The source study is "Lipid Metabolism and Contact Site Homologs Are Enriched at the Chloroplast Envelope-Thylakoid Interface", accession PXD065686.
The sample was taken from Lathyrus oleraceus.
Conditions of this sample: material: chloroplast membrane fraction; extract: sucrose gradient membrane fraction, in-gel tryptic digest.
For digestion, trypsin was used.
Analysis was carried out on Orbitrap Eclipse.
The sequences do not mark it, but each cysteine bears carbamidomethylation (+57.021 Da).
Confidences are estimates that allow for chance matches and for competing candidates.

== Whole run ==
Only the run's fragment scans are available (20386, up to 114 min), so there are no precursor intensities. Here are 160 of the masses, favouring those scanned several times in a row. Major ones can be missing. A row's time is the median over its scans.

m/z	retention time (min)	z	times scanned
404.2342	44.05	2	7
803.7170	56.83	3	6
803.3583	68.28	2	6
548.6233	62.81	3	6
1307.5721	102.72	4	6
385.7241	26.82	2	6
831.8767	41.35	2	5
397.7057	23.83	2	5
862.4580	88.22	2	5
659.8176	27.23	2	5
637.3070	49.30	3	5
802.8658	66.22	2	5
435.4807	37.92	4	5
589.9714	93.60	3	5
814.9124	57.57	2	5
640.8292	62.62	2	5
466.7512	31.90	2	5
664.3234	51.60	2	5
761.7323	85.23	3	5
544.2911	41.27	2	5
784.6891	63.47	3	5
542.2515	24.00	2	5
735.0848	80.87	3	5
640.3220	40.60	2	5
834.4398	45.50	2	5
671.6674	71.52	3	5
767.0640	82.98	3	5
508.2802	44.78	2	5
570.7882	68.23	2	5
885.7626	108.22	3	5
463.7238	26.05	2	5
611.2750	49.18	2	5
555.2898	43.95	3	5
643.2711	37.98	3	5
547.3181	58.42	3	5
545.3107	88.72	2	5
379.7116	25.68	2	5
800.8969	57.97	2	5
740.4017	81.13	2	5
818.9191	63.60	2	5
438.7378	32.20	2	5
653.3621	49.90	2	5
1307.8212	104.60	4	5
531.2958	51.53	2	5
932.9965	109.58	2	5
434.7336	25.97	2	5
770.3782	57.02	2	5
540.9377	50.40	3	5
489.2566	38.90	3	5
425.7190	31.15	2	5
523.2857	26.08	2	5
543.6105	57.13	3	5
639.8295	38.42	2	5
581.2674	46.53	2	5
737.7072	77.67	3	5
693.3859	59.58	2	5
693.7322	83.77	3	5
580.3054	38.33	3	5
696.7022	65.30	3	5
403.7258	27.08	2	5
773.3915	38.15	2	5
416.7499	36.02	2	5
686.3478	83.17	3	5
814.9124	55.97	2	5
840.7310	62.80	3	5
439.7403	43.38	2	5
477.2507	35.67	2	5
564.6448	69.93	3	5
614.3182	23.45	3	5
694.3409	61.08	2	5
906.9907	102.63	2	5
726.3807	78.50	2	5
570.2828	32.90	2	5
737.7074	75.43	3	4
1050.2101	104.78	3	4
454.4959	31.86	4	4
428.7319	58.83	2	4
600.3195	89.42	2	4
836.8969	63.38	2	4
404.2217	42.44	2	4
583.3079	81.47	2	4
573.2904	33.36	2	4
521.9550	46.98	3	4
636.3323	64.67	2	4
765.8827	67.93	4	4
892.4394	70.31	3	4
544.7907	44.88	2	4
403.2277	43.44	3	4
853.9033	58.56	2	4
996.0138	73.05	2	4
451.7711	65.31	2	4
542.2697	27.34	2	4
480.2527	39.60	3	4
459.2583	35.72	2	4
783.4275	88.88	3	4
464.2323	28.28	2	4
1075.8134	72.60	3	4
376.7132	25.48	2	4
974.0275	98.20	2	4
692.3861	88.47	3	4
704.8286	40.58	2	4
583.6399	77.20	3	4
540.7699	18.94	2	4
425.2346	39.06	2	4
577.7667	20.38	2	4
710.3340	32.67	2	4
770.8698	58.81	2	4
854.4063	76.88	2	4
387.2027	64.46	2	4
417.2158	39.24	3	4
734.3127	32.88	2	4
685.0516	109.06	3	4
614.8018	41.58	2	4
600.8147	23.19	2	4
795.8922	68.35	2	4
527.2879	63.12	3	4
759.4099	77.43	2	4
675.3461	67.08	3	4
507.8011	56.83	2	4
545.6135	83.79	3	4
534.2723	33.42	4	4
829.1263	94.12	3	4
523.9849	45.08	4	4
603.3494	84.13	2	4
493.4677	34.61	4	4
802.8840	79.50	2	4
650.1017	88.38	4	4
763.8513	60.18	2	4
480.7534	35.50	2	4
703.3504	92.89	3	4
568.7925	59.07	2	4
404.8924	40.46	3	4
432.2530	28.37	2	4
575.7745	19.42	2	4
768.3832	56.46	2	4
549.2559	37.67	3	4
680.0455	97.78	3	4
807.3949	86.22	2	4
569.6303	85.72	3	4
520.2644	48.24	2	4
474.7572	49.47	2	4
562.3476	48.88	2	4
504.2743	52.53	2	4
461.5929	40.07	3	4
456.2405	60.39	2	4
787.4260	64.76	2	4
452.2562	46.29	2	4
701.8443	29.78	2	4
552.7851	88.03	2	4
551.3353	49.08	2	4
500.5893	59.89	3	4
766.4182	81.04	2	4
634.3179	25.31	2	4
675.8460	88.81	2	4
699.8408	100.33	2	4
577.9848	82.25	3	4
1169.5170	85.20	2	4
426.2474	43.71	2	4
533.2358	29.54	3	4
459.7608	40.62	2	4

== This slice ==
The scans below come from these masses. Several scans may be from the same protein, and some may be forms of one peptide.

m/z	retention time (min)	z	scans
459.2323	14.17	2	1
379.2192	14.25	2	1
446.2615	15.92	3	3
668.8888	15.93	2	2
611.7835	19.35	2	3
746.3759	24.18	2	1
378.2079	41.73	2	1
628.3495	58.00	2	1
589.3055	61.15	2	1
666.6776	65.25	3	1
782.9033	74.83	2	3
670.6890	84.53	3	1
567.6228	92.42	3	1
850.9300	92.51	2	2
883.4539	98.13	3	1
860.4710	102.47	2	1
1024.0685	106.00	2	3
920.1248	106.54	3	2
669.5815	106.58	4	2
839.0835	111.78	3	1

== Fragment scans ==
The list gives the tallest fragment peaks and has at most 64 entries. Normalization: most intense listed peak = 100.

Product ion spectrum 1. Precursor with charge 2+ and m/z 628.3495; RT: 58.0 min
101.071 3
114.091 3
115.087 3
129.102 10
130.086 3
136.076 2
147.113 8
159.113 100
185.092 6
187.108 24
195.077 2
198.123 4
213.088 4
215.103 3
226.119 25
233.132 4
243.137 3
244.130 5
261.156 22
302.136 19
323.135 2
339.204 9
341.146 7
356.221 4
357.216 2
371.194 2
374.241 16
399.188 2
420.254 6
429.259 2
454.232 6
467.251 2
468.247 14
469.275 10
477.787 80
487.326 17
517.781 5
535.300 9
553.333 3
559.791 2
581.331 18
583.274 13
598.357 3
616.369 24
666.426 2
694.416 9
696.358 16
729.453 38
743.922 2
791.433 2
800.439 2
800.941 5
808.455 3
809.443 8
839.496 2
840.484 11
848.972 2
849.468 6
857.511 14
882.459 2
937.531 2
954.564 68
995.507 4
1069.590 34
Peak identities: 147.113 -> y1 +K | 261.156 -> y2 +N | 374.241 -> y3 +I | 487.326 -> y4 +I | 616.369 -> y5 +E | 729.453 -> y6 +L | 857.511 -> y7 +Q | 429.259 -> y7^2 | 954.564 -> y8 +P | 477.787 -> y8^2 | 1069.590 -> y9 +D | 535.300 -> y9^2 | 187.108 -> b2 +SV | 302.136 -> b3 +D | 399.188 -> b4 +P | 882.459 -> b8 | 129.102 -> y1-H2O | 130.086 -> y1-NH3 | 244.130 -> y2-NH3 | 357.216 -> y3-NH3 | 598.357 -> y5-H2O | 356.221 -> y6-H2O^2 | 839.496 -> y7-H2O | 840.484 -> y7-NH3 | 420.254 -> y7-H2O^2 | 937.531 -> y8-NH3 | 469.275 -> y8-NH3^2 | 159.113 -> a2 | 371.194 -> a4 | 185.092 -> int. DP-CO | 198.123 -> int. PQ-CO | 213.088 -> int. DP | 215.103 -> int. VD | 226.119 -> int. PQ | 339.204 -> int. PQL | 341.146 -> int. DPQ | 454.232 -> int. DPQL | 468.247 -> int. PQLE | 581.331 -> int. PQLEI | 694.416 -> int. PQLEII | 101.071 -> Imm-Q
Matches: {"SVDPQLEIINK": "99%"}
Protein: D-glycerate 3-kinase, chloroplastic (KIW84_058247, A0A9D4X5U6)

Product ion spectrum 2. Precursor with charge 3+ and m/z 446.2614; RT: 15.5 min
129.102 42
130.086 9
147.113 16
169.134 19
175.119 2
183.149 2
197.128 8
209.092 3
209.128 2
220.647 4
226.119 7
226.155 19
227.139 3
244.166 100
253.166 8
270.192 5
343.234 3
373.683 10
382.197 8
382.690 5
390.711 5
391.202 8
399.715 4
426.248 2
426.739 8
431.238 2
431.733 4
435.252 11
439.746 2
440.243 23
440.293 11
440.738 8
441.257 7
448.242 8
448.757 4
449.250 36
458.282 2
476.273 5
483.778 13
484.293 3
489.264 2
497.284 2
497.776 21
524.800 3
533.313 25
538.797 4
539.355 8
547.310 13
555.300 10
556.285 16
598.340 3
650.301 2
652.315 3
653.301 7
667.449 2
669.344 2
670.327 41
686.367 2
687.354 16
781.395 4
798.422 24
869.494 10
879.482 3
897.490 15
Peak identities: 147.113 -> y1 +K | 244.166 -> y2 +P | 343.234 -> y3 +V | 220.647 -> y4^2 +P | 539.355 -> y5 +V | 667.449 -> y6 +K | 270.192 -> b2 +LR | 441.257 -> b4 +GN | 556.285 -> b5 +N[Deamidated] | 670.327 -> b6 +N | 798.422 -> b7 +K | 399.715 -> b7^2 | 897.490 -> b8 +V | 449.250 -> b8^2 | 497.776 -> b9^2 +P | 547.310 -> b10^2 +V | 129.102 -> y1-H2O | 130.086 -> y1-NH3 | 226.155 -> y2-H2O | 227.139 -> y2-NH3 | 253.166 -> b2-NH3 | 652.315 -> b6-H2O | 653.301 -> b6-NH3 | 781.395 -> b7-NH3 | 390.711 -> b7-H2O^2 | 391.202 -> b7-NH3^2 | 879.482 -> b8-H2O | 440.243 -> b8-H2O^2 | 440.738 -> b8-NH3^2 | 489.264 -> b9-NH3^2 | 538.797 -> b10-NH3^2 | 869.494 -> a8 | 169.134 -> int. VP-CO | 197.128 -> int. VP
Matches: {"LRGNN[Deamidated]NKVPVPK": "50%", "LRGNNN[Deamidated]KVPVPK": "50%"}
The doubt is over which residue is modified.
Protein: Uncharacterized protein (KIW84_024496, A0A9D5B7S8)

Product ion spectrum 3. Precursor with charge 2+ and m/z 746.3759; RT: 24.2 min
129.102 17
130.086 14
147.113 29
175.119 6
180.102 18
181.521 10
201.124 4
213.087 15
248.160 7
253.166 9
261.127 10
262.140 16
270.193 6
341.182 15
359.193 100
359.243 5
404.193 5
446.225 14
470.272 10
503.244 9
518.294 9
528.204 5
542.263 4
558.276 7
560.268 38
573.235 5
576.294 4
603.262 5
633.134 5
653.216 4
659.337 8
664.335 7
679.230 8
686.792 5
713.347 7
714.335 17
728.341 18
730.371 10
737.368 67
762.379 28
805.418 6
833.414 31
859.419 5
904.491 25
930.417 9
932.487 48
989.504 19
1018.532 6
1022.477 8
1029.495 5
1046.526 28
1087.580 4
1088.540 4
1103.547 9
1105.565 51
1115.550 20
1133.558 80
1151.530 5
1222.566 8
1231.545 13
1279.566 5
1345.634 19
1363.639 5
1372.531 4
Peak identities: 147.113 -> y1 +K | 262.140 -> y2 +D | 359.193 -> y3 +P | 446.225 -> y4 +S | 503.244 -> y5 +G | 560.268 -> y6 +G | 659.337 -> y7 +V | 730.371 -> y8 +A | 859.419 -> y9 +E | 1022.477 -> y10 +Y | 1151.530 -> y11 +E | 1222.566 -> y12 +A | 270.193 -> b2 +IR | 470.272 -> b4 +AE | 762.379 -> b6 +YE | 833.414 -> b7 +A | 932.487 -> b8 +V | 989.504 -> b9 +G | 1046.526 -> b10 +G | 1133.558 -> b11 +S | 1345.634 -> b13 +PD | 129.102 -> y1-H2O | 130.086 -> y1-NH3 | 341.182 -> y3-H2O | 713.347 -> y8-NH3 | 253.166 -> b2-NH3 | 1029.495 -> b10-NH3 | 1115.550 -> b11-H2O | 558.276 -> b11-H2O^2 | 805.418 -> a7 | 904.491 -> a8 | 1018.532 -> a10 | 1105.565 -> a11 | 737.368 -> precursor-H2O^2 | 213.087 -> int. PD
Matches: {"IRAEYEAVGGSPDK": "99%"}
Protein: L-ascorbate peroxidase (KIW84_052616, A0A9D4WQH1)

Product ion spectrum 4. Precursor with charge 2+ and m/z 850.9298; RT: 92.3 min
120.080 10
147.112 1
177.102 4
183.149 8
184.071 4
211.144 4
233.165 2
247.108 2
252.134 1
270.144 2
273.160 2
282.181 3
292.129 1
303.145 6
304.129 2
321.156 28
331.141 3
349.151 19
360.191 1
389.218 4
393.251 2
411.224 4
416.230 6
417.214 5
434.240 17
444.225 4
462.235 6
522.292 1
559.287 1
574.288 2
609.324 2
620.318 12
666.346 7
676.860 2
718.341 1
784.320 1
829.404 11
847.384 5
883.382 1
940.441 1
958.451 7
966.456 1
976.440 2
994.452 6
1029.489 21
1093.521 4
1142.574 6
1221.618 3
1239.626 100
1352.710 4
Peak identities: 147.112 -> y1 +K | 393.251 -> y3 +FV | 522.292 -> y4 +E | 609.324 -> y5 +S | 666.346 -> y6 +G | 829.404 -> y7 +Y | 958.451 -> y8 +E | 1029.489 -> y9 +A | 1142.574 -> y10 +I | 1239.626 -> y11 +P | 620.318 -> y11^2 | 1352.710 -> y12 +I | 676.860 -> y12^2 | 349.151 -> b4 | 462.235 -> b5 +I | 559.287 -> b6 +P | 940.441 -> y8-H2O | 1221.618 -> y11-H2O | 184.071 -> b3-H2O | 331.141 -> b4-H2O | 444.225 -> b5-H2O | 321.156 -> a4 | 434.240 -> a5 | 183.149 -> int. IP-CO | 211.144 -> int. IP | 282.181 -> int. PIA | 292.129 -> int. SGF | 411.224 -> int. PIAE | 574.288 -> int. PIAEY | 120.080 -> Imm-F
Matches: {"GSGFIPIAEYGSEFVK": "99%"}
Protein: Ubiquitin thioesterase OTU (KIW84_012741, A0A9D5BIA3)

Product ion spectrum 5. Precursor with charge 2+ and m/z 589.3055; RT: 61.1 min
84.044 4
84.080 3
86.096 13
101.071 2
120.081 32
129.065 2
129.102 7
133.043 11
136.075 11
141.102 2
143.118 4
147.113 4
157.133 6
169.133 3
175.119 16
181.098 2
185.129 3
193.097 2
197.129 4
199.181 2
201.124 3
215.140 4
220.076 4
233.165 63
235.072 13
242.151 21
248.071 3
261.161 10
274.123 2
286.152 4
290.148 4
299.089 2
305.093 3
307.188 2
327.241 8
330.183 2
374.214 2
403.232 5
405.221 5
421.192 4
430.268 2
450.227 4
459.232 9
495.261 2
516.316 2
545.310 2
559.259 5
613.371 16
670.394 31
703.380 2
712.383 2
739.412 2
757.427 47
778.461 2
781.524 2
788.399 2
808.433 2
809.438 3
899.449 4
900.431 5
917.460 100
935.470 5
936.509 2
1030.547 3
Peak identities: 175.119 -> y1 +R | 290.148 -> y2 +D | 403.232 -> y3 +L | 516.316 -> y4 +L | 613.371 -> y5 +P | 307.188 -> y5^2 | 670.394 -> y6 +G | 757.427 -> y7 +S | 917.460 -> y8 +C | 459.232 -> y8^2 | 1030.547 -> y9 +I | 261.161 -> b2 +FI | 421.192 -> b3 +C | 739.412 -> y7-H2O | 899.449 -> y8-H2O | 900.431 -> y8-NH3 | 450.227 -> y8-H2O^2 | 233.165 -> a2 | 220.076 -> int. CS-CO | 248.071 -> int. CS | 274.123 -> int. IC | 305.093 -> int. CSG | 86.096 -> Imm-L/I | 120.081 -> Imm-F | 133.043 -> Imm-C(cam)
Matches: {"FICSGPLLDR": "99%"}
Protein: D-glycerate 3-kinase, chloroplastic (KIW84_058247, A0A9D4X5U6)

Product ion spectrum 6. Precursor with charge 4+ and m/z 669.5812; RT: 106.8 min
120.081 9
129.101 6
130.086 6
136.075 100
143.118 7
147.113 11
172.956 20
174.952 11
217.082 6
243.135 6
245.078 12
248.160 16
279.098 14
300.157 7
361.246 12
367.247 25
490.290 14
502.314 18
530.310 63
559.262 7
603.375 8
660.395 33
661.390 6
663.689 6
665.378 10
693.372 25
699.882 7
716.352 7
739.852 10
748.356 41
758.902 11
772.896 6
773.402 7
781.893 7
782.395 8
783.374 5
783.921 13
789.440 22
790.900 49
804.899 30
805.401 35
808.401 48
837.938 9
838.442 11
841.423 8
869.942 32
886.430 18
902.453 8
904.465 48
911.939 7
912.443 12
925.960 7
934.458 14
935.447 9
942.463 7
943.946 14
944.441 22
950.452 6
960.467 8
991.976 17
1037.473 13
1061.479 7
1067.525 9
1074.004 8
Peak identities: 147.113 -> y1 +K | 248.160 -> y2 +T | 361.246 -> y3 +I | 490.290 -> y4 +E | 603.375 -> y5 +L | 660.395 -> y6 +G | 789.440 -> y7 +E | 904.465 -> y8 +D | 1067.525 -> y9 +Y | 790.900 -> y13^2 | 841.423 -> y14^2 +T | 869.942 -> y15^2 +G | 934.458 -> y16^2 +E | 991.976 -> y17^2 +D | 367.247 -> b3 +RPI | 530.310 -> b4 +Y | 693.372 -> b5 +Y | 808.401 -> b6 +D | 748.356 -> b12^2 | 804.899 -> b13^2 +L | 886.430 -> b14^2 +Y | 943.946 -> b15^2 +D | 129.101 -> y1-H2O | 130.086 -> y1-NH3 | 758.902 -> y13-CH4SO^2 | 781.893 -> y13-H2O^2 | 782.395 -> y13-NH3^2 | 837.938 -> y15-CH4SO^2 | 925.960 -> y16-NH3^2 | 739.852 -> b12-NH3^2 | 502.314 -> a4 | 665.378 -> a5 | 217.082 -> int. DE-CO | 243.135 -> int. LE | 245.078 -> int. DE | 279.098 -> int. YD | 300.157 -> int. EGL | 136.075 -> Imm-Y | 805.401 -> b13^2 isotope | 838.442 -> y15-CH4SO^2 isotope | 944.441 -> b15^2 isotope
Matches: {"RPIYYDEGTRPM[Oxidation]LYDEGLEITK": "99%"}
Protein: Uncharacterized protein (KIW84_024496, A0A9D5B7S8)

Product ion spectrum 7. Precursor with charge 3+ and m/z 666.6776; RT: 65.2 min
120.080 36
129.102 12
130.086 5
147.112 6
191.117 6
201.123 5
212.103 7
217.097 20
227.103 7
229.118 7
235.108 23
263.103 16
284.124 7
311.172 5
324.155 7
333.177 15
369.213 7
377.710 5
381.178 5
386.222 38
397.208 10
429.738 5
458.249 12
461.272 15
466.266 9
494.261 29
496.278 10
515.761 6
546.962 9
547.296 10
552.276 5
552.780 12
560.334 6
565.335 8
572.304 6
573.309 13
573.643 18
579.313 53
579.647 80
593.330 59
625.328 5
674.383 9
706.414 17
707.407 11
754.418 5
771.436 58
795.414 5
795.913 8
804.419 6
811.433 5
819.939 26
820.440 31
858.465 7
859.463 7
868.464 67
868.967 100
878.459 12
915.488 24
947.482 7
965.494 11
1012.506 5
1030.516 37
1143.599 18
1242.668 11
Peak identities: 147.112 -> y1 +K | 333.177 -> y3 +GE | 461.272 -> y4 +K | 674.383 -> y6 +NV | 771.436 -> y7 +P | 386.222 -> y7^2 | 858.465 -> y8 +S | 429.738 -> y8^2 | 915.488 -> y9 +G | 458.249 -> y9^2 | 1030.516 -> y10 +D | 515.761 -> y10^2 | 1143.599 -> y11 +I | 572.304 -> y11^2 | 1242.668 -> y12 +V | 819.939 -> y16^2 | 546.962 -> y16^3 | 868.464 -> y17^2 +P | 579.313 -> y17^3 | 263.103 -> b2 +FD | 129.102 -> y1-H2O | 130.086 -> y1-NH3 | 377.710 -> y7-NH3^2 | 1012.506 -> y10-H2O | 859.463 -> y17-H2O^2 | 235.108 -> a2 | 201.123 -> int. ID-CO | 212.103 -> int. PN | 227.103 -> int. PE | 229.118 -> int. ID | 284.124 -> int. PEG | 311.172 -> int. PNV | 324.155 -> int. PPE | 381.178 -> int. PPEG | 397.208 -> int. PEGI | 494.261 -> int. PPEGI | 496.278 -> int. PEGIV | 593.330 -> int. PPEGIV | 625.328 -> int. PNVKGE | 120.080 -> Imm-F | 547.296 -> y16^3 isotope | 579.647 -> y17^3 isotope | 820.440 -> y16^2 isotope | 868.967 -> y17^2 isotope
Matches: {"FDPPEGIVIDGSPNVKGEK": "99%"}
Protein: L-ascorbate peroxidase (KIW84_052616, A0A9D4WQH1)

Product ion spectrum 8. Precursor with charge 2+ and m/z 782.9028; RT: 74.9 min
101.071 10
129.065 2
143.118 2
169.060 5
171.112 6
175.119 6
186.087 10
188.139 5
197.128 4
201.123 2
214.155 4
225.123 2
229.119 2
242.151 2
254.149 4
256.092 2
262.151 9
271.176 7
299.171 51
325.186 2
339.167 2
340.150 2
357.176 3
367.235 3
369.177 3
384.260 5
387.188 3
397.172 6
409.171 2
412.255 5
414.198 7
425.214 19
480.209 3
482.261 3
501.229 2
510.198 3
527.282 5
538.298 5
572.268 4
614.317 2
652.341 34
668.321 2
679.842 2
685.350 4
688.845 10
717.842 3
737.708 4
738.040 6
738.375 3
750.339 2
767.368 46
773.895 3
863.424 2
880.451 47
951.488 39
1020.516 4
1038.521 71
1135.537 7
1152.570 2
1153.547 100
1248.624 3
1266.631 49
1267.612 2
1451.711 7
Peak identities: 175.119 -> y1 +R | 262.151 -> y2 +S | 425.214 -> y3 +Y | 538.298 -> y4 +I | 652.341 -> y5 +N | 767.368 -> y6 +D | 880.451 -> y7 +I | 951.488 -> y8 +A | 1038.521 -> y9 +S | 1153.547 -> y10 +N[Deamidated] | 1266.631 -> y11 +L | 1451.711 -> y13 +GQ | 171.112 -> b2 +IG | 299.171 -> b3 +Q | 412.255 -> b4 +L | 527.282 -> b5 +N[Deamidated] | 614.317 -> b6 +S | 685.350 -> b7 +A | 750.339 -> y6-NH3 | 863.424 -> y7-NH3 | 1020.516 -> y9-H2O | 1135.537 -> y10-H2O | 1248.624 -> y11-H2O | 688.845 -> y12-H2O^2 | 717.842 -> y13-NH3^2 | 668.321 -> b7-NH3 | 143.118 -> a2 | 271.176 -> a3 | 384.260 -> a4 | 773.895 -> precursor-H2O^2 | 186.087 -> int. GQ | 201.123 -> int. LN[Deamidated]-CO | 214.155 -> int. QL-CO | 229.119 -> int. LN[Deamidated] | 242.151 -> int. QL | 357.176 -> int. QLN[Deamidated] | 387.188 -> int. LN[Deamidated]SA | 414.198 -> int. GQLN[Deamidated] | 101.071 -> Imm-Q
Matches: {"IGQLN[Deamidated]SAIDNIYSR": "99%"}
Protein: Uncharacterized protein (KIW84_024496, A0A9D5B7S8)

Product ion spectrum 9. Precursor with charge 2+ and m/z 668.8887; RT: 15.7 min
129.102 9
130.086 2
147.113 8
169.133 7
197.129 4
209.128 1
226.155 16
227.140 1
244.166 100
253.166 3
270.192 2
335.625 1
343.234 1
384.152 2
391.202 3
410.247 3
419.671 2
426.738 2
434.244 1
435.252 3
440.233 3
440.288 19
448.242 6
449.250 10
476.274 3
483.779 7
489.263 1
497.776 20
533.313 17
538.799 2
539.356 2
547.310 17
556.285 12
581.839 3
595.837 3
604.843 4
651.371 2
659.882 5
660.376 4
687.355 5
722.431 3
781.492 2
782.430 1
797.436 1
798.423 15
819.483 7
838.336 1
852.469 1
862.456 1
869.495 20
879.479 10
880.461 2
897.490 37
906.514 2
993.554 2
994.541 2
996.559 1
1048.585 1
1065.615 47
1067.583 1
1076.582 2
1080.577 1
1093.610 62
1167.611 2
Peak identities: 147.113 -> y1 +K | 244.166 -> y2 +P | 343.234 -> y3 +V | 440.288 -> y4 +P | 539.356 -> y5 +V | 781.492 -> y7 +NK | 1067.583 -> y10 +GNN[Deamidated] | 270.192 -> b2 +LR | 556.285 -> b5 +GNN[Deamidated] | 798.423 -> b7 +NK | 897.490 -> b8 +V | 449.250 -> b8^2 | 994.541 -> b9 +P | 497.776 -> b9^2 | 1093.610 -> b10 +V | 547.310 -> b10^2 | 595.837 -> b11^2 +P | 129.102 -> y1-H2O | 130.086 -> y1-NH3 | 226.155 -> y2-H2O | 227.140 -> y2-NH3 | 253.166 -> b2-NH3 | 391.202 -> b7-NH3^2 | 879.479 -> b8-H2O | 880.461 -> b8-NH3 | 489.263 -> b9-NH3^2 | 1076.582 -> b10-NH3 | 538.799 -> b10-NH3^2 | 869.495 -> a8 | 1065.615 -> a10 | 659.882 -> precursor-H2O^2 | 660.376 -> precursor-NH3^2 | 169.133 -> int. VP-CO | 197.129 -> int. VP
Matches: {"LRGNN[Deamidated]NKVPVPK": "85%", "LRGN[Deamidated]NNKVPVPK": "15%"}
The doubt is over which residue is modified.
Protein: Uncharacterized protein (KIW84_024496, A0A9D5B7S8)

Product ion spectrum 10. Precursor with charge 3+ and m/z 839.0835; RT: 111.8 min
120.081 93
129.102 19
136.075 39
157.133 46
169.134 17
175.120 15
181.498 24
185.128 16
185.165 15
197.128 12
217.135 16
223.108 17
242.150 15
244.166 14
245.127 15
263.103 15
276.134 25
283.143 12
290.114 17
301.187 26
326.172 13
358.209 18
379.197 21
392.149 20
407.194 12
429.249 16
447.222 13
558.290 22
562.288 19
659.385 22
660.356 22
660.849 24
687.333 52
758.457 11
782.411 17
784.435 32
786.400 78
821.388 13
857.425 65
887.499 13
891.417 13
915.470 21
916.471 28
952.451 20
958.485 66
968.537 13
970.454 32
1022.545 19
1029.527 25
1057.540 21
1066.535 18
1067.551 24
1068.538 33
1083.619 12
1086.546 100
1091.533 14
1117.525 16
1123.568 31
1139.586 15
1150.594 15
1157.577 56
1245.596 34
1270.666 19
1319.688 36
Peak identities: 244.166 -> y2 +PK | 301.187 -> y3 +G | 358.209 -> y4 +G | 429.249 -> y5 +A | 558.290 -> y6 +E | 687.333 -> y7 +E | 786.400 -> y8 +V | 958.485 -> y10 +TA | 1029.527 -> y11 +A | 1086.546 -> y12 +G | 1157.577 -> y13 +A | 1270.666 -> y14 +L | 407.194 -> b4 | 970.454 -> b9 | 1117.525 -> b10 +F | 1245.596 -> b11 +Q | 129.102 -> y1-H2O | 1068.538 -> y12-H2O | 1139.586 -> y13-H2O | 290.114 -> b3-H2O | 952.451 -> b9-H2O | 223.108 -> a2 | 379.197 -> a4 | 157.133 -> int. LA-CO | 185.128 -> int. LA | 242.150 -> int. QL | 276.134 -> int. FQ | 283.143 -> int. AGGP | 447.222 -> int. ADLF | 120.081 -> Imm-F | 136.075 -> Imm-Y
Matches: {"YSGVTYADLFQLAGATAVEEAGGPK": "99%"}
Protein: L-ascorbate peroxidase (KIW84_052616, A0A9D4WQH1)

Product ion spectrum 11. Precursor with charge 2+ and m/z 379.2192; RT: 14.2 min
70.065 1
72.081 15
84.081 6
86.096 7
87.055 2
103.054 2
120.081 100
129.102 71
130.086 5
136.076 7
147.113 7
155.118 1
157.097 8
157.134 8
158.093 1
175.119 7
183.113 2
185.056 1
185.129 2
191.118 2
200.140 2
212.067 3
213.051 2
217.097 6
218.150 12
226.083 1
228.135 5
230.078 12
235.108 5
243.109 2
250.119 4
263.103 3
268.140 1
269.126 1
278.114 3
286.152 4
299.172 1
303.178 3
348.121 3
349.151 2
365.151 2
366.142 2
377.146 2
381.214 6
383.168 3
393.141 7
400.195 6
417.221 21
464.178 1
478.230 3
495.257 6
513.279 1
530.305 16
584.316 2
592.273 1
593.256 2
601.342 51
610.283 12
Peak identities: 175.119 -> y1 +R | 303.178 -> y2 +Q | 417.221 -> y3 +N | 530.305 -> y4 +L | 601.342 -> y5 +A | 157.097 -> b2 +GV | 228.135 -> b3 +A | 158.093 -> y1-NH3 | 286.152 -> y2-NH3 | 400.195 -> y3-NH3 | 513.279 -> y4-NH3 | 584.316 -> y5-NH3 | 129.102 -> a2 | 200.140 -> a3 | 157.134 -> int. AL-CO | 185.129 -> int. AL | 243.109 -> int. NQ | 299.172 -> int. ALN | 72.081 -> Imm-V | 86.096 -> Imm-L/I | 87.055 -> Imm-N
Matches: {"GVALNQR": "99%"}
Protein: Ubiquitin thioesterase OTU (KIW84_012741, A0A9D5BIA3)

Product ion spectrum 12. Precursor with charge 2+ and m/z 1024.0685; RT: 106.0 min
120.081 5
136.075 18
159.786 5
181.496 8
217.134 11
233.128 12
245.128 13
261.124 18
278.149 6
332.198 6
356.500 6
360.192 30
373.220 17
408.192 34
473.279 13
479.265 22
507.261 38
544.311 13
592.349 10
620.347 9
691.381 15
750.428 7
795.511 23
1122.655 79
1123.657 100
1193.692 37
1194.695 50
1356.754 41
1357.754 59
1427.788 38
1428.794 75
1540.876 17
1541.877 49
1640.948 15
Peak identities: 373.220 -> y3 +PTR | 795.511 -> y7 | 1122.655 -> y10 +PTE | 1193.692 -> y11 +A | 1356.754 -> y12 +Y | 1427.788 -> y13 +A | 1540.876 -> y14 +I | 245.128 -> b2 +FP | 408.192 -> b3 +Y | 507.261 -> b4 +V | 620.347 -> b5 +I | 691.381 -> b6 +A | 217.134 -> a2 | 479.265 -> a4 | 592.349 -> a5 | 233.128 -> int. PY-CO | 261.124 -> int. PY | 360.192 -> int. PYV | 473.279 -> int. PYVI | 544.311 -> int. PYVIA | 120.081 -> Imm-F | 136.075 -> Imm-Y | 1123.657 -> y10 isotope | 1194.695 -> y11 isotope | 1357.754 -> y12 isotope
Matches: {"FPYVIAYAPTEPLLVPTR": "99%"}
Protein: Protein COFACTOR ASSEMBLY OF COMPLEX C SUBUNIT B ccb3 (KIW84_065106, A0A9D4WDD6)

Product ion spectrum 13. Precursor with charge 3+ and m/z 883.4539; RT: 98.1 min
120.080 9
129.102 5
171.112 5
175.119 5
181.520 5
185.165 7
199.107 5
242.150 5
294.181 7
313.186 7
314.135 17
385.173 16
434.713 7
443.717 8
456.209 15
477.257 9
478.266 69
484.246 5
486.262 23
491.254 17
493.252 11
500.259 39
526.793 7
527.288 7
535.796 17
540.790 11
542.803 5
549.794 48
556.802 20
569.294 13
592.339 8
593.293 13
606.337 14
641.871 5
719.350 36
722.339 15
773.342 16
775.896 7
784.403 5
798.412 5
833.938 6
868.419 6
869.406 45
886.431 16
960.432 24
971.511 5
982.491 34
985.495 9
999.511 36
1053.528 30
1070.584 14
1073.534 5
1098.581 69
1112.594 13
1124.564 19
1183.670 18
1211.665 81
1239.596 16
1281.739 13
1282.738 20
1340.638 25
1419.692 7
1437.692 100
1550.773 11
Peak identities: 294.181 -> y2 +FK | 478.266 -> y4 +PS | 593.293 -> y5 +D | 722.339 -> y6 +E | 869.406 -> y7 +F | 982.491 -> y8 +L | 1053.528 -> y9 +A | 1124.564 -> y10 +A | 1239.596 -> y11 +D | 1340.638 -> y12 +T | 1437.692 -> y13 +P | 719.350 -> y13^2 | 1550.773 -> y14 +L | 775.896 -> y14^2 | 773.342 -> b6 | 886.431 -> b7 +L | 443.717 -> b7^2 | 999.511 -> b8 +L | 500.259 -> b8^2 | 1098.581 -> b9 +V | 549.794 -> b9^2 | 1211.665 -> b10 +L | 606.337 -> b10^2 | 798.412 -> b14^2 | 833.938 -> b15^2 +A | 129.102 -> y1-H2O | 1419.692 -> y13-H2O | 868.419 -> b7-H2O | 434.713 -> b7-H2O^2 | 491.254 -> b8-H2O^2 | 540.790 -> b9-H2O^2 | 971.511 -> a8 | 1070.584 -> a9 | 1183.670 -> a10 | 171.112 -> int. PT-CO | 199.107 -> int. PT | 314.135 -> int. PTD | 385.173 -> int. PTDA | 456.209 -> int. PTDAA | 569.294 -> int. PTDAAL | 120.080 -> Imm-F
Matches: {"EKRDEDLLVLPTDAALFEDPSFK": "99%"}
Protein: L-ascorbate peroxidase (KIW84_052616, A0A9D4WQH1)

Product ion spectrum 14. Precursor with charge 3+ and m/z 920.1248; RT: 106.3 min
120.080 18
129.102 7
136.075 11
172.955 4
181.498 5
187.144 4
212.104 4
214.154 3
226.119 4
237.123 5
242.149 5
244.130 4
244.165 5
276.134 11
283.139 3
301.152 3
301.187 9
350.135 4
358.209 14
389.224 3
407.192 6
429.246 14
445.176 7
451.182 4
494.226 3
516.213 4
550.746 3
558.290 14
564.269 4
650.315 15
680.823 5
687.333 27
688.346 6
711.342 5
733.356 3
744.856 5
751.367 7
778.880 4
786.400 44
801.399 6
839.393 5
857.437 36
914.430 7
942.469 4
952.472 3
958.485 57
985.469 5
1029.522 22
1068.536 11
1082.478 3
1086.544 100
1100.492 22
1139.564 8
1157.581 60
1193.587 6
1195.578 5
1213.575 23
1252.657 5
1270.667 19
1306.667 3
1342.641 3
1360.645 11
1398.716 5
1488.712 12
Compared with scan 10, this peptide measures about 243.12 Da heavier. Recurring here: scan 10's y6, y7, y8, y10, y11, y12, y13 and y14. Moved by the same mass: that scan's b4 to 650.315 (b6 here), b9 to 1213.575 (b11 here), b10 to 1360.645 (b12 here), b11 to 1488.712 (b13 here).
Peak identities: 244.165 -> y2 +PK | 301.187 -> y3 +G | 358.209 -> y4 +G | 429.246 -> y5 +A | 558.290 -> y6 +E | 687.333 -> y7 +E | 786.400 -> y8 +V | 857.437 -> y9 +A | 958.485 -> y10 +T | 1029.522 -> y11 +A | 1086.544 -> y12 +G | 1157.581 -> y13 +A | 1270.667 -> y14 +L | 1398.716 -> y15 +Q | 244.130 -> b2 +DK | 407.192 -> b3 +Y | 494.226 -> b4 +S | 650.315 -> b6 +GV | 751.367 -> b7 +T | 914.430 -> b8 +Y | 985.469 -> b9 +A | 1100.492 -> b10 +D | 550.746 -> b10^2 | 1213.575 -> b11 +L | 1360.645 -> b12 +F | 680.823 -> b12^2 | 1488.712 -> b13 +Q | 744.856 -> b13^2 | 801.399 -> b14^2 +L | 129.102 -> y1-H2O | 1068.536 -> y12-H2O | 1139.564 -> y13-H2O | 1252.657 -> y14-H2O | 226.119 -> b2-H2O | 733.356 -> b7-H2O | 1082.478 -> b10-H2O | 1342.641 -> b12-H2O | 942.469 -> b18-H2O^2 | 212.104 -> int. GGP | 214.154 -> int. QL-CO | 242.149 -> int. QL | 276.134 -> int. FQ | 283.139 -> int. AGGP | 301.152 -> int. AGAT | 350.135 -> int. YAD | 451.182 -> int. TYAD | 120.080 -> Imm-F | 136.075 -> Imm-Y
Matches: {"DKYSGVTYADLFQLAGATAVEEAGGPK": "99%"}
Protein: L-ascorbate peroxidase (KIW84_052616, A0A9D4WQH1)

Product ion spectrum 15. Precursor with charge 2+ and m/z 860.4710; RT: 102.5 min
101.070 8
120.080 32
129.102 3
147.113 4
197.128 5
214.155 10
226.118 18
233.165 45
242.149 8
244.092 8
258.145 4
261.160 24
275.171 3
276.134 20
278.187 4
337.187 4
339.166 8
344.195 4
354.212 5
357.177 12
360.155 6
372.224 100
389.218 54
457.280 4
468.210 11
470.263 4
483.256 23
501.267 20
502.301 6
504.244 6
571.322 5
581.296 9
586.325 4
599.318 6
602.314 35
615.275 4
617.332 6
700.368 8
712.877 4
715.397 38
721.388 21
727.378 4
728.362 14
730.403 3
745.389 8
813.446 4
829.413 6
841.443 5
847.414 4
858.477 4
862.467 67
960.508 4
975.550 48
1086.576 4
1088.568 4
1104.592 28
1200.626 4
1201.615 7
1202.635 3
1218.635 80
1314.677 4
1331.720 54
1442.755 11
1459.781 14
Peak identities: 147.113 -> y1 +K | 275.171 -> y2 +Q | 372.224 -> y3 +P | 501.267 -> y4 +E | 602.314 -> y5 +T | 715.397 -> y6 +L | 862.467 -> y7 +F | 975.550 -> y8 +L | 1104.592 -> y9 +E | 1218.635 -> y10 +N | 1331.720 -> y11 +L | 1459.781 -> y12 +Q | 261.160 -> b2 +LF | 389.218 -> b3 +Q | 502.301 -> b4 +L | 745.389 -> b6 +NE | 858.477 -> b7 +L | 129.102 -> y1-H2O | 258.145 -> y2-NH3 | 354.212 -> y3-H2O | 483.256 -> y4-H2O | 1086.576 -> y9-H2O | 1200.626 -> y10-H2O | 1201.615 -> y10-NH3 | 1442.755 -> y12-NH3 | 721.388 -> y12-H2O^2 | 599.318 -> b5-NH3 | 727.378 -> b6-H2O | 728.362 -> b6-NH3 | 841.443 -> b7-NH3 | 1202.635 -> b10-NH3 | 233.165 -> a2 | 214.155 -> int. QL-CO | 226.118 -> int. PQ | 242.149 -> int. QL | 244.092 -> int. NE | 276.134 -> int. FQ | 339.166 -> int. LNE-H2O | 357.177 -> int. LNE | 470.263 -> int. LNEL | 504.244 -> int. NELF | 101.070 -> Imm-Q | 120.080 -> Imm-F
Matches: {"LFQLNELFLTEPQK": "99%"}
Protein: D-glycerate 3-kinase, chloroplastic (KIW84_058247, A0A9D4X5U6)

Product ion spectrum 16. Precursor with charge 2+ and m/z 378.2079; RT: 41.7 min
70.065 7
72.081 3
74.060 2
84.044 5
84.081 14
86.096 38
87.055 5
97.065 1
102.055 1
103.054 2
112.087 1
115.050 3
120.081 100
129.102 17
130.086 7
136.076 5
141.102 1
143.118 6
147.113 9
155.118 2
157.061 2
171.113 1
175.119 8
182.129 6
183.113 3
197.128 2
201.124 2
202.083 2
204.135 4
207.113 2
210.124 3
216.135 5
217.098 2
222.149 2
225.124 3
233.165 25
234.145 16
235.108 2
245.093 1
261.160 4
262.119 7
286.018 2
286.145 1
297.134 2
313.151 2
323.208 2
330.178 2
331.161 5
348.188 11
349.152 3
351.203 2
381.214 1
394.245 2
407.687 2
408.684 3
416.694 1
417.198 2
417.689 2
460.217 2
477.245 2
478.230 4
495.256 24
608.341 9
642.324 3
Peak identities: 147.113 -> y1 +K | 351.203 -> y3 +GF | 642.324 -> y6 +SFG | 201.124 -> b2 +LS | 348.188 -> b3 +F | 129.102 -> y1-H2O | 130.086 -> y1-NH3 | 313.151 -> y6-NH3^2 | 183.113 -> b2-H2O | 330.178 -> b3-H2O | 87.055 -> int. GG-CO | 115.050 -> int. GG | 207.113 -> int. SF-CO | 217.098 -> int. SF-H2O | 235.108 -> int. SF | 262.119 -> int. FGG | 349.152 -> int. SFGG | 84.081 -> Imm-K-NH3 | 86.096 -> Imm-L/I | 120.081 -> Imm-F
Matches: {"LSFGGFK": "35%", "LFGFGSK": "15%"}
More than one peptide fits the precursor and some of the fragments.
Protein: indole-3-acetaldehyde oxidase (KIW84_020760, A0A9D4Y871), if the peptide is right

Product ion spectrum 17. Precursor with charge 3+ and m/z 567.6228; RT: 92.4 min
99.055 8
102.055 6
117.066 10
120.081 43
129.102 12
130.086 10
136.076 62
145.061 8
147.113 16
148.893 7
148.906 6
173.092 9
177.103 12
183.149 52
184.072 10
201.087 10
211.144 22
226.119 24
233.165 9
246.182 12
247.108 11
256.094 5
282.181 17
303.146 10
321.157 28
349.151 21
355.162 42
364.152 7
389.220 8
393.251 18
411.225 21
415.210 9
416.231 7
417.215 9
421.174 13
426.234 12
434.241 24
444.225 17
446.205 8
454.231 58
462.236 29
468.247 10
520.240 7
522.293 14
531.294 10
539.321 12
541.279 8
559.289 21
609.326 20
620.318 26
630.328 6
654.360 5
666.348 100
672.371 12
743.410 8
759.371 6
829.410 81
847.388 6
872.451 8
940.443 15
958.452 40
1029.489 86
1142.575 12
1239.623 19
The same neutral mass as scan 4, in a different charge state and at about the same time. Recurring here: that scan's y5, y6, y7, y8, y9, y10, y11 and y11^2.
Peak identities: 147.113 -> y1 +K | 246.182 -> y2 +V | 393.251 -> y3 +F | 522.293 -> y4 +E | 609.326 -> y5 +S | 666.348 -> y6 +G | 829.410 -> y7 +Y | 415.210 -> y7^2 | 958.452 -> y8 +E | 1029.489 -> y9 +A | 1142.575 -> y10 +I | 1239.623 -> y11 +P | 620.318 -> y11^2 | 145.061 -> b2 +GS | 349.151 -> b4 +GF | 462.236 -> b5 +I | 559.289 -> b6 +P | 672.371 -> b7 +I | 743.410 -> b8 +A | 872.451 -> b9 +E | 129.102 -> y1-H2O | 130.086 -> y1-NH3 | 940.443 -> y8-H2O | 184.072 -> b3-H2O | 444.225 -> b5-H2O | 541.279 -> b6-H2O | 654.360 -> b7-H2O | 117.066 -> a2 | 321.157 -> a4 | 434.241 -> a5 | 531.294 -> a6 | 173.092 -> int. AE-CO | 183.149 -> int. IP-CO | 201.087 -> int. AE | 211.144 -> int. IP | 282.181 -> int. PIA | 364.152 -> int. AEY | 411.225 -> int. PIAE | 421.174 -> int. AEYG | 102.055 -> Imm-E | 120.081 -> Imm-F | 136.076 -> Imm-Y
Matches: {"GSGFIPIAEYGSEFVK": "99%"}
Protein: Ubiquitin thioesterase OTU (KIW84_012741, A0A9D5BIA3)

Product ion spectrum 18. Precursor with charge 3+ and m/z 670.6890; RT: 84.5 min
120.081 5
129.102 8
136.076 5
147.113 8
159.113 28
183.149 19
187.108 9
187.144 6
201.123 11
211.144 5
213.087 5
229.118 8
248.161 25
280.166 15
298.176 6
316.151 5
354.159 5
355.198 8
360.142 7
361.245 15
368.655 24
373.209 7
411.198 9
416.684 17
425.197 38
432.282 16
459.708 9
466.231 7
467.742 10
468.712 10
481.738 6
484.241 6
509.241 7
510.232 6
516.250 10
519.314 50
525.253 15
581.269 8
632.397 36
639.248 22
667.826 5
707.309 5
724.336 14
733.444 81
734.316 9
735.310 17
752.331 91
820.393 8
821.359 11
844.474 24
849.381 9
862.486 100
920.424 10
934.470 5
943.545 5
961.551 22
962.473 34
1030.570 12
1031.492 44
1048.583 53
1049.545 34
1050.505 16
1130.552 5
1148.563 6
Peak identities: 147.113 -> y1 +K | 248.161 -> y2 +T | 361.245 -> y3 +L | 432.282 -> y4 +A | 519.314 -> y5 +S | 632.397 -> y6 +L | 733.444 -> y7 +T | 862.486 -> y8 +E | 961.551 -> y9 +V | 1048.583 -> y10 +S | 639.248 -> b7 | 752.331 -> b8 +L | 849.381 -> b9 +P | 425.197 -> b9^2 | 962.473 -> b10 +I | 481.738 -> b10^2 | 525.253 -> b11^2 +S | 1148.563 -> b12 +V | 129.102 -> y1-H2O | 844.474 -> y8-H2O | 943.545 -> y9-H2O | 1030.570 -> y10-H2O | 734.316 -> b8-H2O | 735.310 -> b8-NH3 | 416.684 -> b9-NH3^2 | 1031.492 -> b11-H2O | 516.250 -> b11-H2O^2 | 1130.552 -> b12-H2O | 724.336 -> a8 | 934.470 -> a10 | 159.113 -> int. SV-CO | 183.149 -> int. LP-CO | 187.108 -> int. SV | 201.123 -> int. IS | 211.144 -> int. LP | 229.118 -> int. DL | 280.166 -> int. PIS-H2O | 298.176 -> int. PIS | 316.151 -> int. SVE | 373.209 -> int. TLSA
Matches: {"GNAGSHDLPISVETLSALTK": "99%"}
Protein: D-glycerate 3-kinase, chloroplastic (KIW84_058247, A0A9D4X5U6)

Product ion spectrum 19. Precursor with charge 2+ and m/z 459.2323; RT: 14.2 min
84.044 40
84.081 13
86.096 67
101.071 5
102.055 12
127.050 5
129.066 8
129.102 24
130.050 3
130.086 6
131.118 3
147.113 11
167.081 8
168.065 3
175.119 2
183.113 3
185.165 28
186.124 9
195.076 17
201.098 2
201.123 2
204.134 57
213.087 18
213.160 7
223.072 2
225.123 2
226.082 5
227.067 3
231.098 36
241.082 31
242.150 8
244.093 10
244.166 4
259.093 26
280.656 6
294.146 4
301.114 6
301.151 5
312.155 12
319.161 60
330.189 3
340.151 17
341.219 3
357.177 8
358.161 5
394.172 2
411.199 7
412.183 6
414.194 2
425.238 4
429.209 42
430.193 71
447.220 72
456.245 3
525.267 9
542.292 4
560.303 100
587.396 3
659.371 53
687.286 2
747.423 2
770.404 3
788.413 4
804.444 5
Peak identities: 147.113 -> y1 +K | 204.134 -> y2 +G | 319.161 -> y3 +D | 447.220 -> y4 +Q | 560.303 -> y5 +I | 280.656 -> y5^2 | 659.371 -> y6 +V | 330.189 -> y6^2 | 788.413 -> y7 +E | 259.093 -> b2 +EE | 358.161 -> b3 +V | 129.102 -> y1-H2O | 130.086 -> y1-NH3 | 186.124 -> y2-H2O | 301.151 -> y3-H2O | 429.209 -> y4-H2O | 430.193 -> y4-NH3 | 542.292 -> y5-H2O | 770.404 -> y7-H2O | 241.082 -> b2-H2O | 340.151 -> b3-H2O | 102.055 -> a1 | 231.098 -> a2 | 185.165 -> int. VI-CO | 213.160 -> int. VI | 242.150 -> int. IQ | 244.093 -> int. QD | 301.114 -> int. QDG | 341.219 -> int. VIQ | 357.177 -> int. IQD | 456.245 -> int. VIQD | 84.044 -> Imm-E-H2O | 84.081 -> Imm-K-NH3 | 86.096 -> Imm-L/I | 101.071 -> Imm-Q
Matches: {"EEVIQDGK": "99%"}
Protein: Thylakoid membrane protein slr0575 (KIW84_011567, A0A9D5BFD0)

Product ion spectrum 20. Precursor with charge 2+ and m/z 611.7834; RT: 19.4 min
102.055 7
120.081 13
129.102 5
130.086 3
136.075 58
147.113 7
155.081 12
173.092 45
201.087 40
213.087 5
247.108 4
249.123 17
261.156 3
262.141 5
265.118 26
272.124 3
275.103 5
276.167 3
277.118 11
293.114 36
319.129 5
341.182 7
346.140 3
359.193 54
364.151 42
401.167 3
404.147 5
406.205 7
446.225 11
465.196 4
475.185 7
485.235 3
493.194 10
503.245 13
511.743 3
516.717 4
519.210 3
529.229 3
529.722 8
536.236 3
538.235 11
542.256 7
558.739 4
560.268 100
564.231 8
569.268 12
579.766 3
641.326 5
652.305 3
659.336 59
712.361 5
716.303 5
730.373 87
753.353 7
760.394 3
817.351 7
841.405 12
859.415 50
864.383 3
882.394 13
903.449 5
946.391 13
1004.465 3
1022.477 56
Relative to scan 3, the neutral mass is about 269.18 Da lighter. Shared peaks include scan 3's y3, y4, y5, y6, y7, y8, y9 and y10. Shifted by that mass: scan 3's b4 to 201.087 (b2 here), b6 to 493.194 (b4 here), b7 to 564.231 (b5 here).
Peak identities: 147.113 -> y1 +K | 262.141 -> y2 +D | 359.193 -> y3 +P | 446.225 -> y4 +S | 503.245 -> y5 +G | 560.268 -> y6 +G | 659.336 -> y7 +V | 730.373 -> y8 +A | 859.415 -> y9 +E | 1022.477 -> y10 +Y | 511.743 -> y10^2 | 201.087 -> b2 +AE | 364.151 -> b3 +Y | 493.194 -> b4 +E | 564.231 -> b5 +A | 129.102 -> y1-H2O | 130.086 -> y1-NH3 | 341.182 -> y3-H2O | 485.235 -> y5-H2O | 542.256 -> y6-H2O | 272.124 -> y6-NH3^2 | 641.326 -> y7-H2O | 712.361 -> y8-H2O | 841.405 -> y9-H2O | 1004.465 -> y10-H2O | 346.140 -> b3-H2O | 475.185 -> b4-H2O | 173.092 -> a2 | 465.196 -> a4 | 536.236 -> a5 | 213.087 -> int. PD | 265.118 -> int. EY-CO | 275.103 -> int. EY-H2O | 293.114 -> int. EY | 102.055 -> Imm-E | 136.075 -> Imm-Y
Matches: {"AEYEAVGGSPDK": "99%"}
Protein: L-ascorbate peroxidase (KIW84_052616, A0A9D4WQH1)
Probably co-isolated: FEETM[Oxidation]YGSSR/2 at m/z 611.76, with 277.118 -> b2 | 406.205 -> y4 | 569.268 -> y5 | 716.303 -> y6 | 817.351 -> y7 | 946.391 -> y8

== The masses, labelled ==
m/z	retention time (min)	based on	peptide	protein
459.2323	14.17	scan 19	EEVIQDGK	Thylakoid membrane protein slr0575 (A0A9D5BFD0)
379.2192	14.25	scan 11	GVALNQR	Ubiquitin thioesterase OTU (A0A9D5BIA3)
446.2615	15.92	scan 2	LRGNN[Deamidated]NKVPVPK (site uncertain)	Uncharacterized protein (A0A9D5B7S8)
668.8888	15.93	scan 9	LRGNN[Deamidated]NKVPVPK (site uncertain)	Uncharacterized protein (A0A9D5B7S8)
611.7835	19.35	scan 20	AEYEAVGGSPDK	L-ascorbate peroxidase (A0A9D4WQH1)
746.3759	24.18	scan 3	IRAEYEAVGGSPDK	L-ascorbate peroxidase (A0A9D4WQH1)
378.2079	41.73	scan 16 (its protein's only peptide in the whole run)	LSFGGFK (only a guess)	indole-3-acetaldehyde oxidase (A0A9D4Y871), if the peptide is right (rests on one peptide)
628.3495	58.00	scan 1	SVDPQLEIINK	D-glycerate 3-kinase, chloroplastic (A0A9D4X5U6)
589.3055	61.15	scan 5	FICSGPLLDR	D-glycerate 3-kinase, chloroplastic (A0A9D4X5U6)
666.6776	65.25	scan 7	FDPPEGIVIDGSPNVKGEK	L-ascorbate peroxidase (A0A9D4WQH1)
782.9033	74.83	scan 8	IGQLN[Deamidated]SAIDNIYSR	Uncharacterized protein (A0A9D5B7S8)
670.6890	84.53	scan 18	GNAGSHDLPISVETLSALTK	D-glycerate 3-kinase, chloroplastic (A0A9D4X5U6)
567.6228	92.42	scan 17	GSGFIPIAEYGSEFVK	Ubiquitin thioesterase OTU (A0A9D5BIA3)
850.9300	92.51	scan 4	GSGFIPIAEYGSEFVK	Ubiquitin thioesterase OTU (A0A9D5BIA3)
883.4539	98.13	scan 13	EKRDEDLLVLPTDAALFEDPSFK	L-ascorbate peroxidase (A0A9D4WQH1)
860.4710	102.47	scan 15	LFQLNELFLTEPQK	D-glycerate 3-kinase, chloroplastic (A0A9D4X5U6)
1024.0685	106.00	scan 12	FPYVIAYAPTEPLLVPTR	Protein COFACTOR ASSEMBLY OF COMPLEX C SUBUNIT B ccb3 (A0A9D4WDD6)
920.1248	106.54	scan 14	DKYSGVTYADLFQLAGATAVEEAGGPK	L-ascorbate peroxidase (A0A9D4WQH1)
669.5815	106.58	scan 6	RPIYYDEGTRPM[Oxidation]LYDEGLEITK	Uncharacterized protein (A0A9D5B7S8)
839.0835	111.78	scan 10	YSGVTYADLFQLAGATAVEEAGGPK	L-ascorbate peroxidase (A0A9D4WQH1)

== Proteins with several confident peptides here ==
- Scans 1, 5, 15 and 18: 4 peptides of D-glycerate 3-kinase, chloroplastic (KIW84_058247, A0A9D4X5U6). These scans cover residues 111-120, 145-158, 254-273 and 332-342 of its 439 residues.
- Scans 2, 6, 8 and 9: 3 peptides of Uncharacterized protein (KIW84_024496, A0A9D5B7S8). These scans cover residues 110-131 and 138-163 of its 172 residues.
- Scans 3, 7, 10, 13, 14 and 20: 6 peptides of L-ascorbate peroxidase (KIW84_052616, A0A9D4WQH1). These scans cover residues 181-207, 311-333, 364-382 and 403-416 of its 442 residues.
- Scans 4, 11 and 17: 2 peptides of Ubiquitin thioesterase OTU (KIW84_012741, A0A9D5BIA3). These scans cover residues 145-151 and 236-251 of its 272 residues.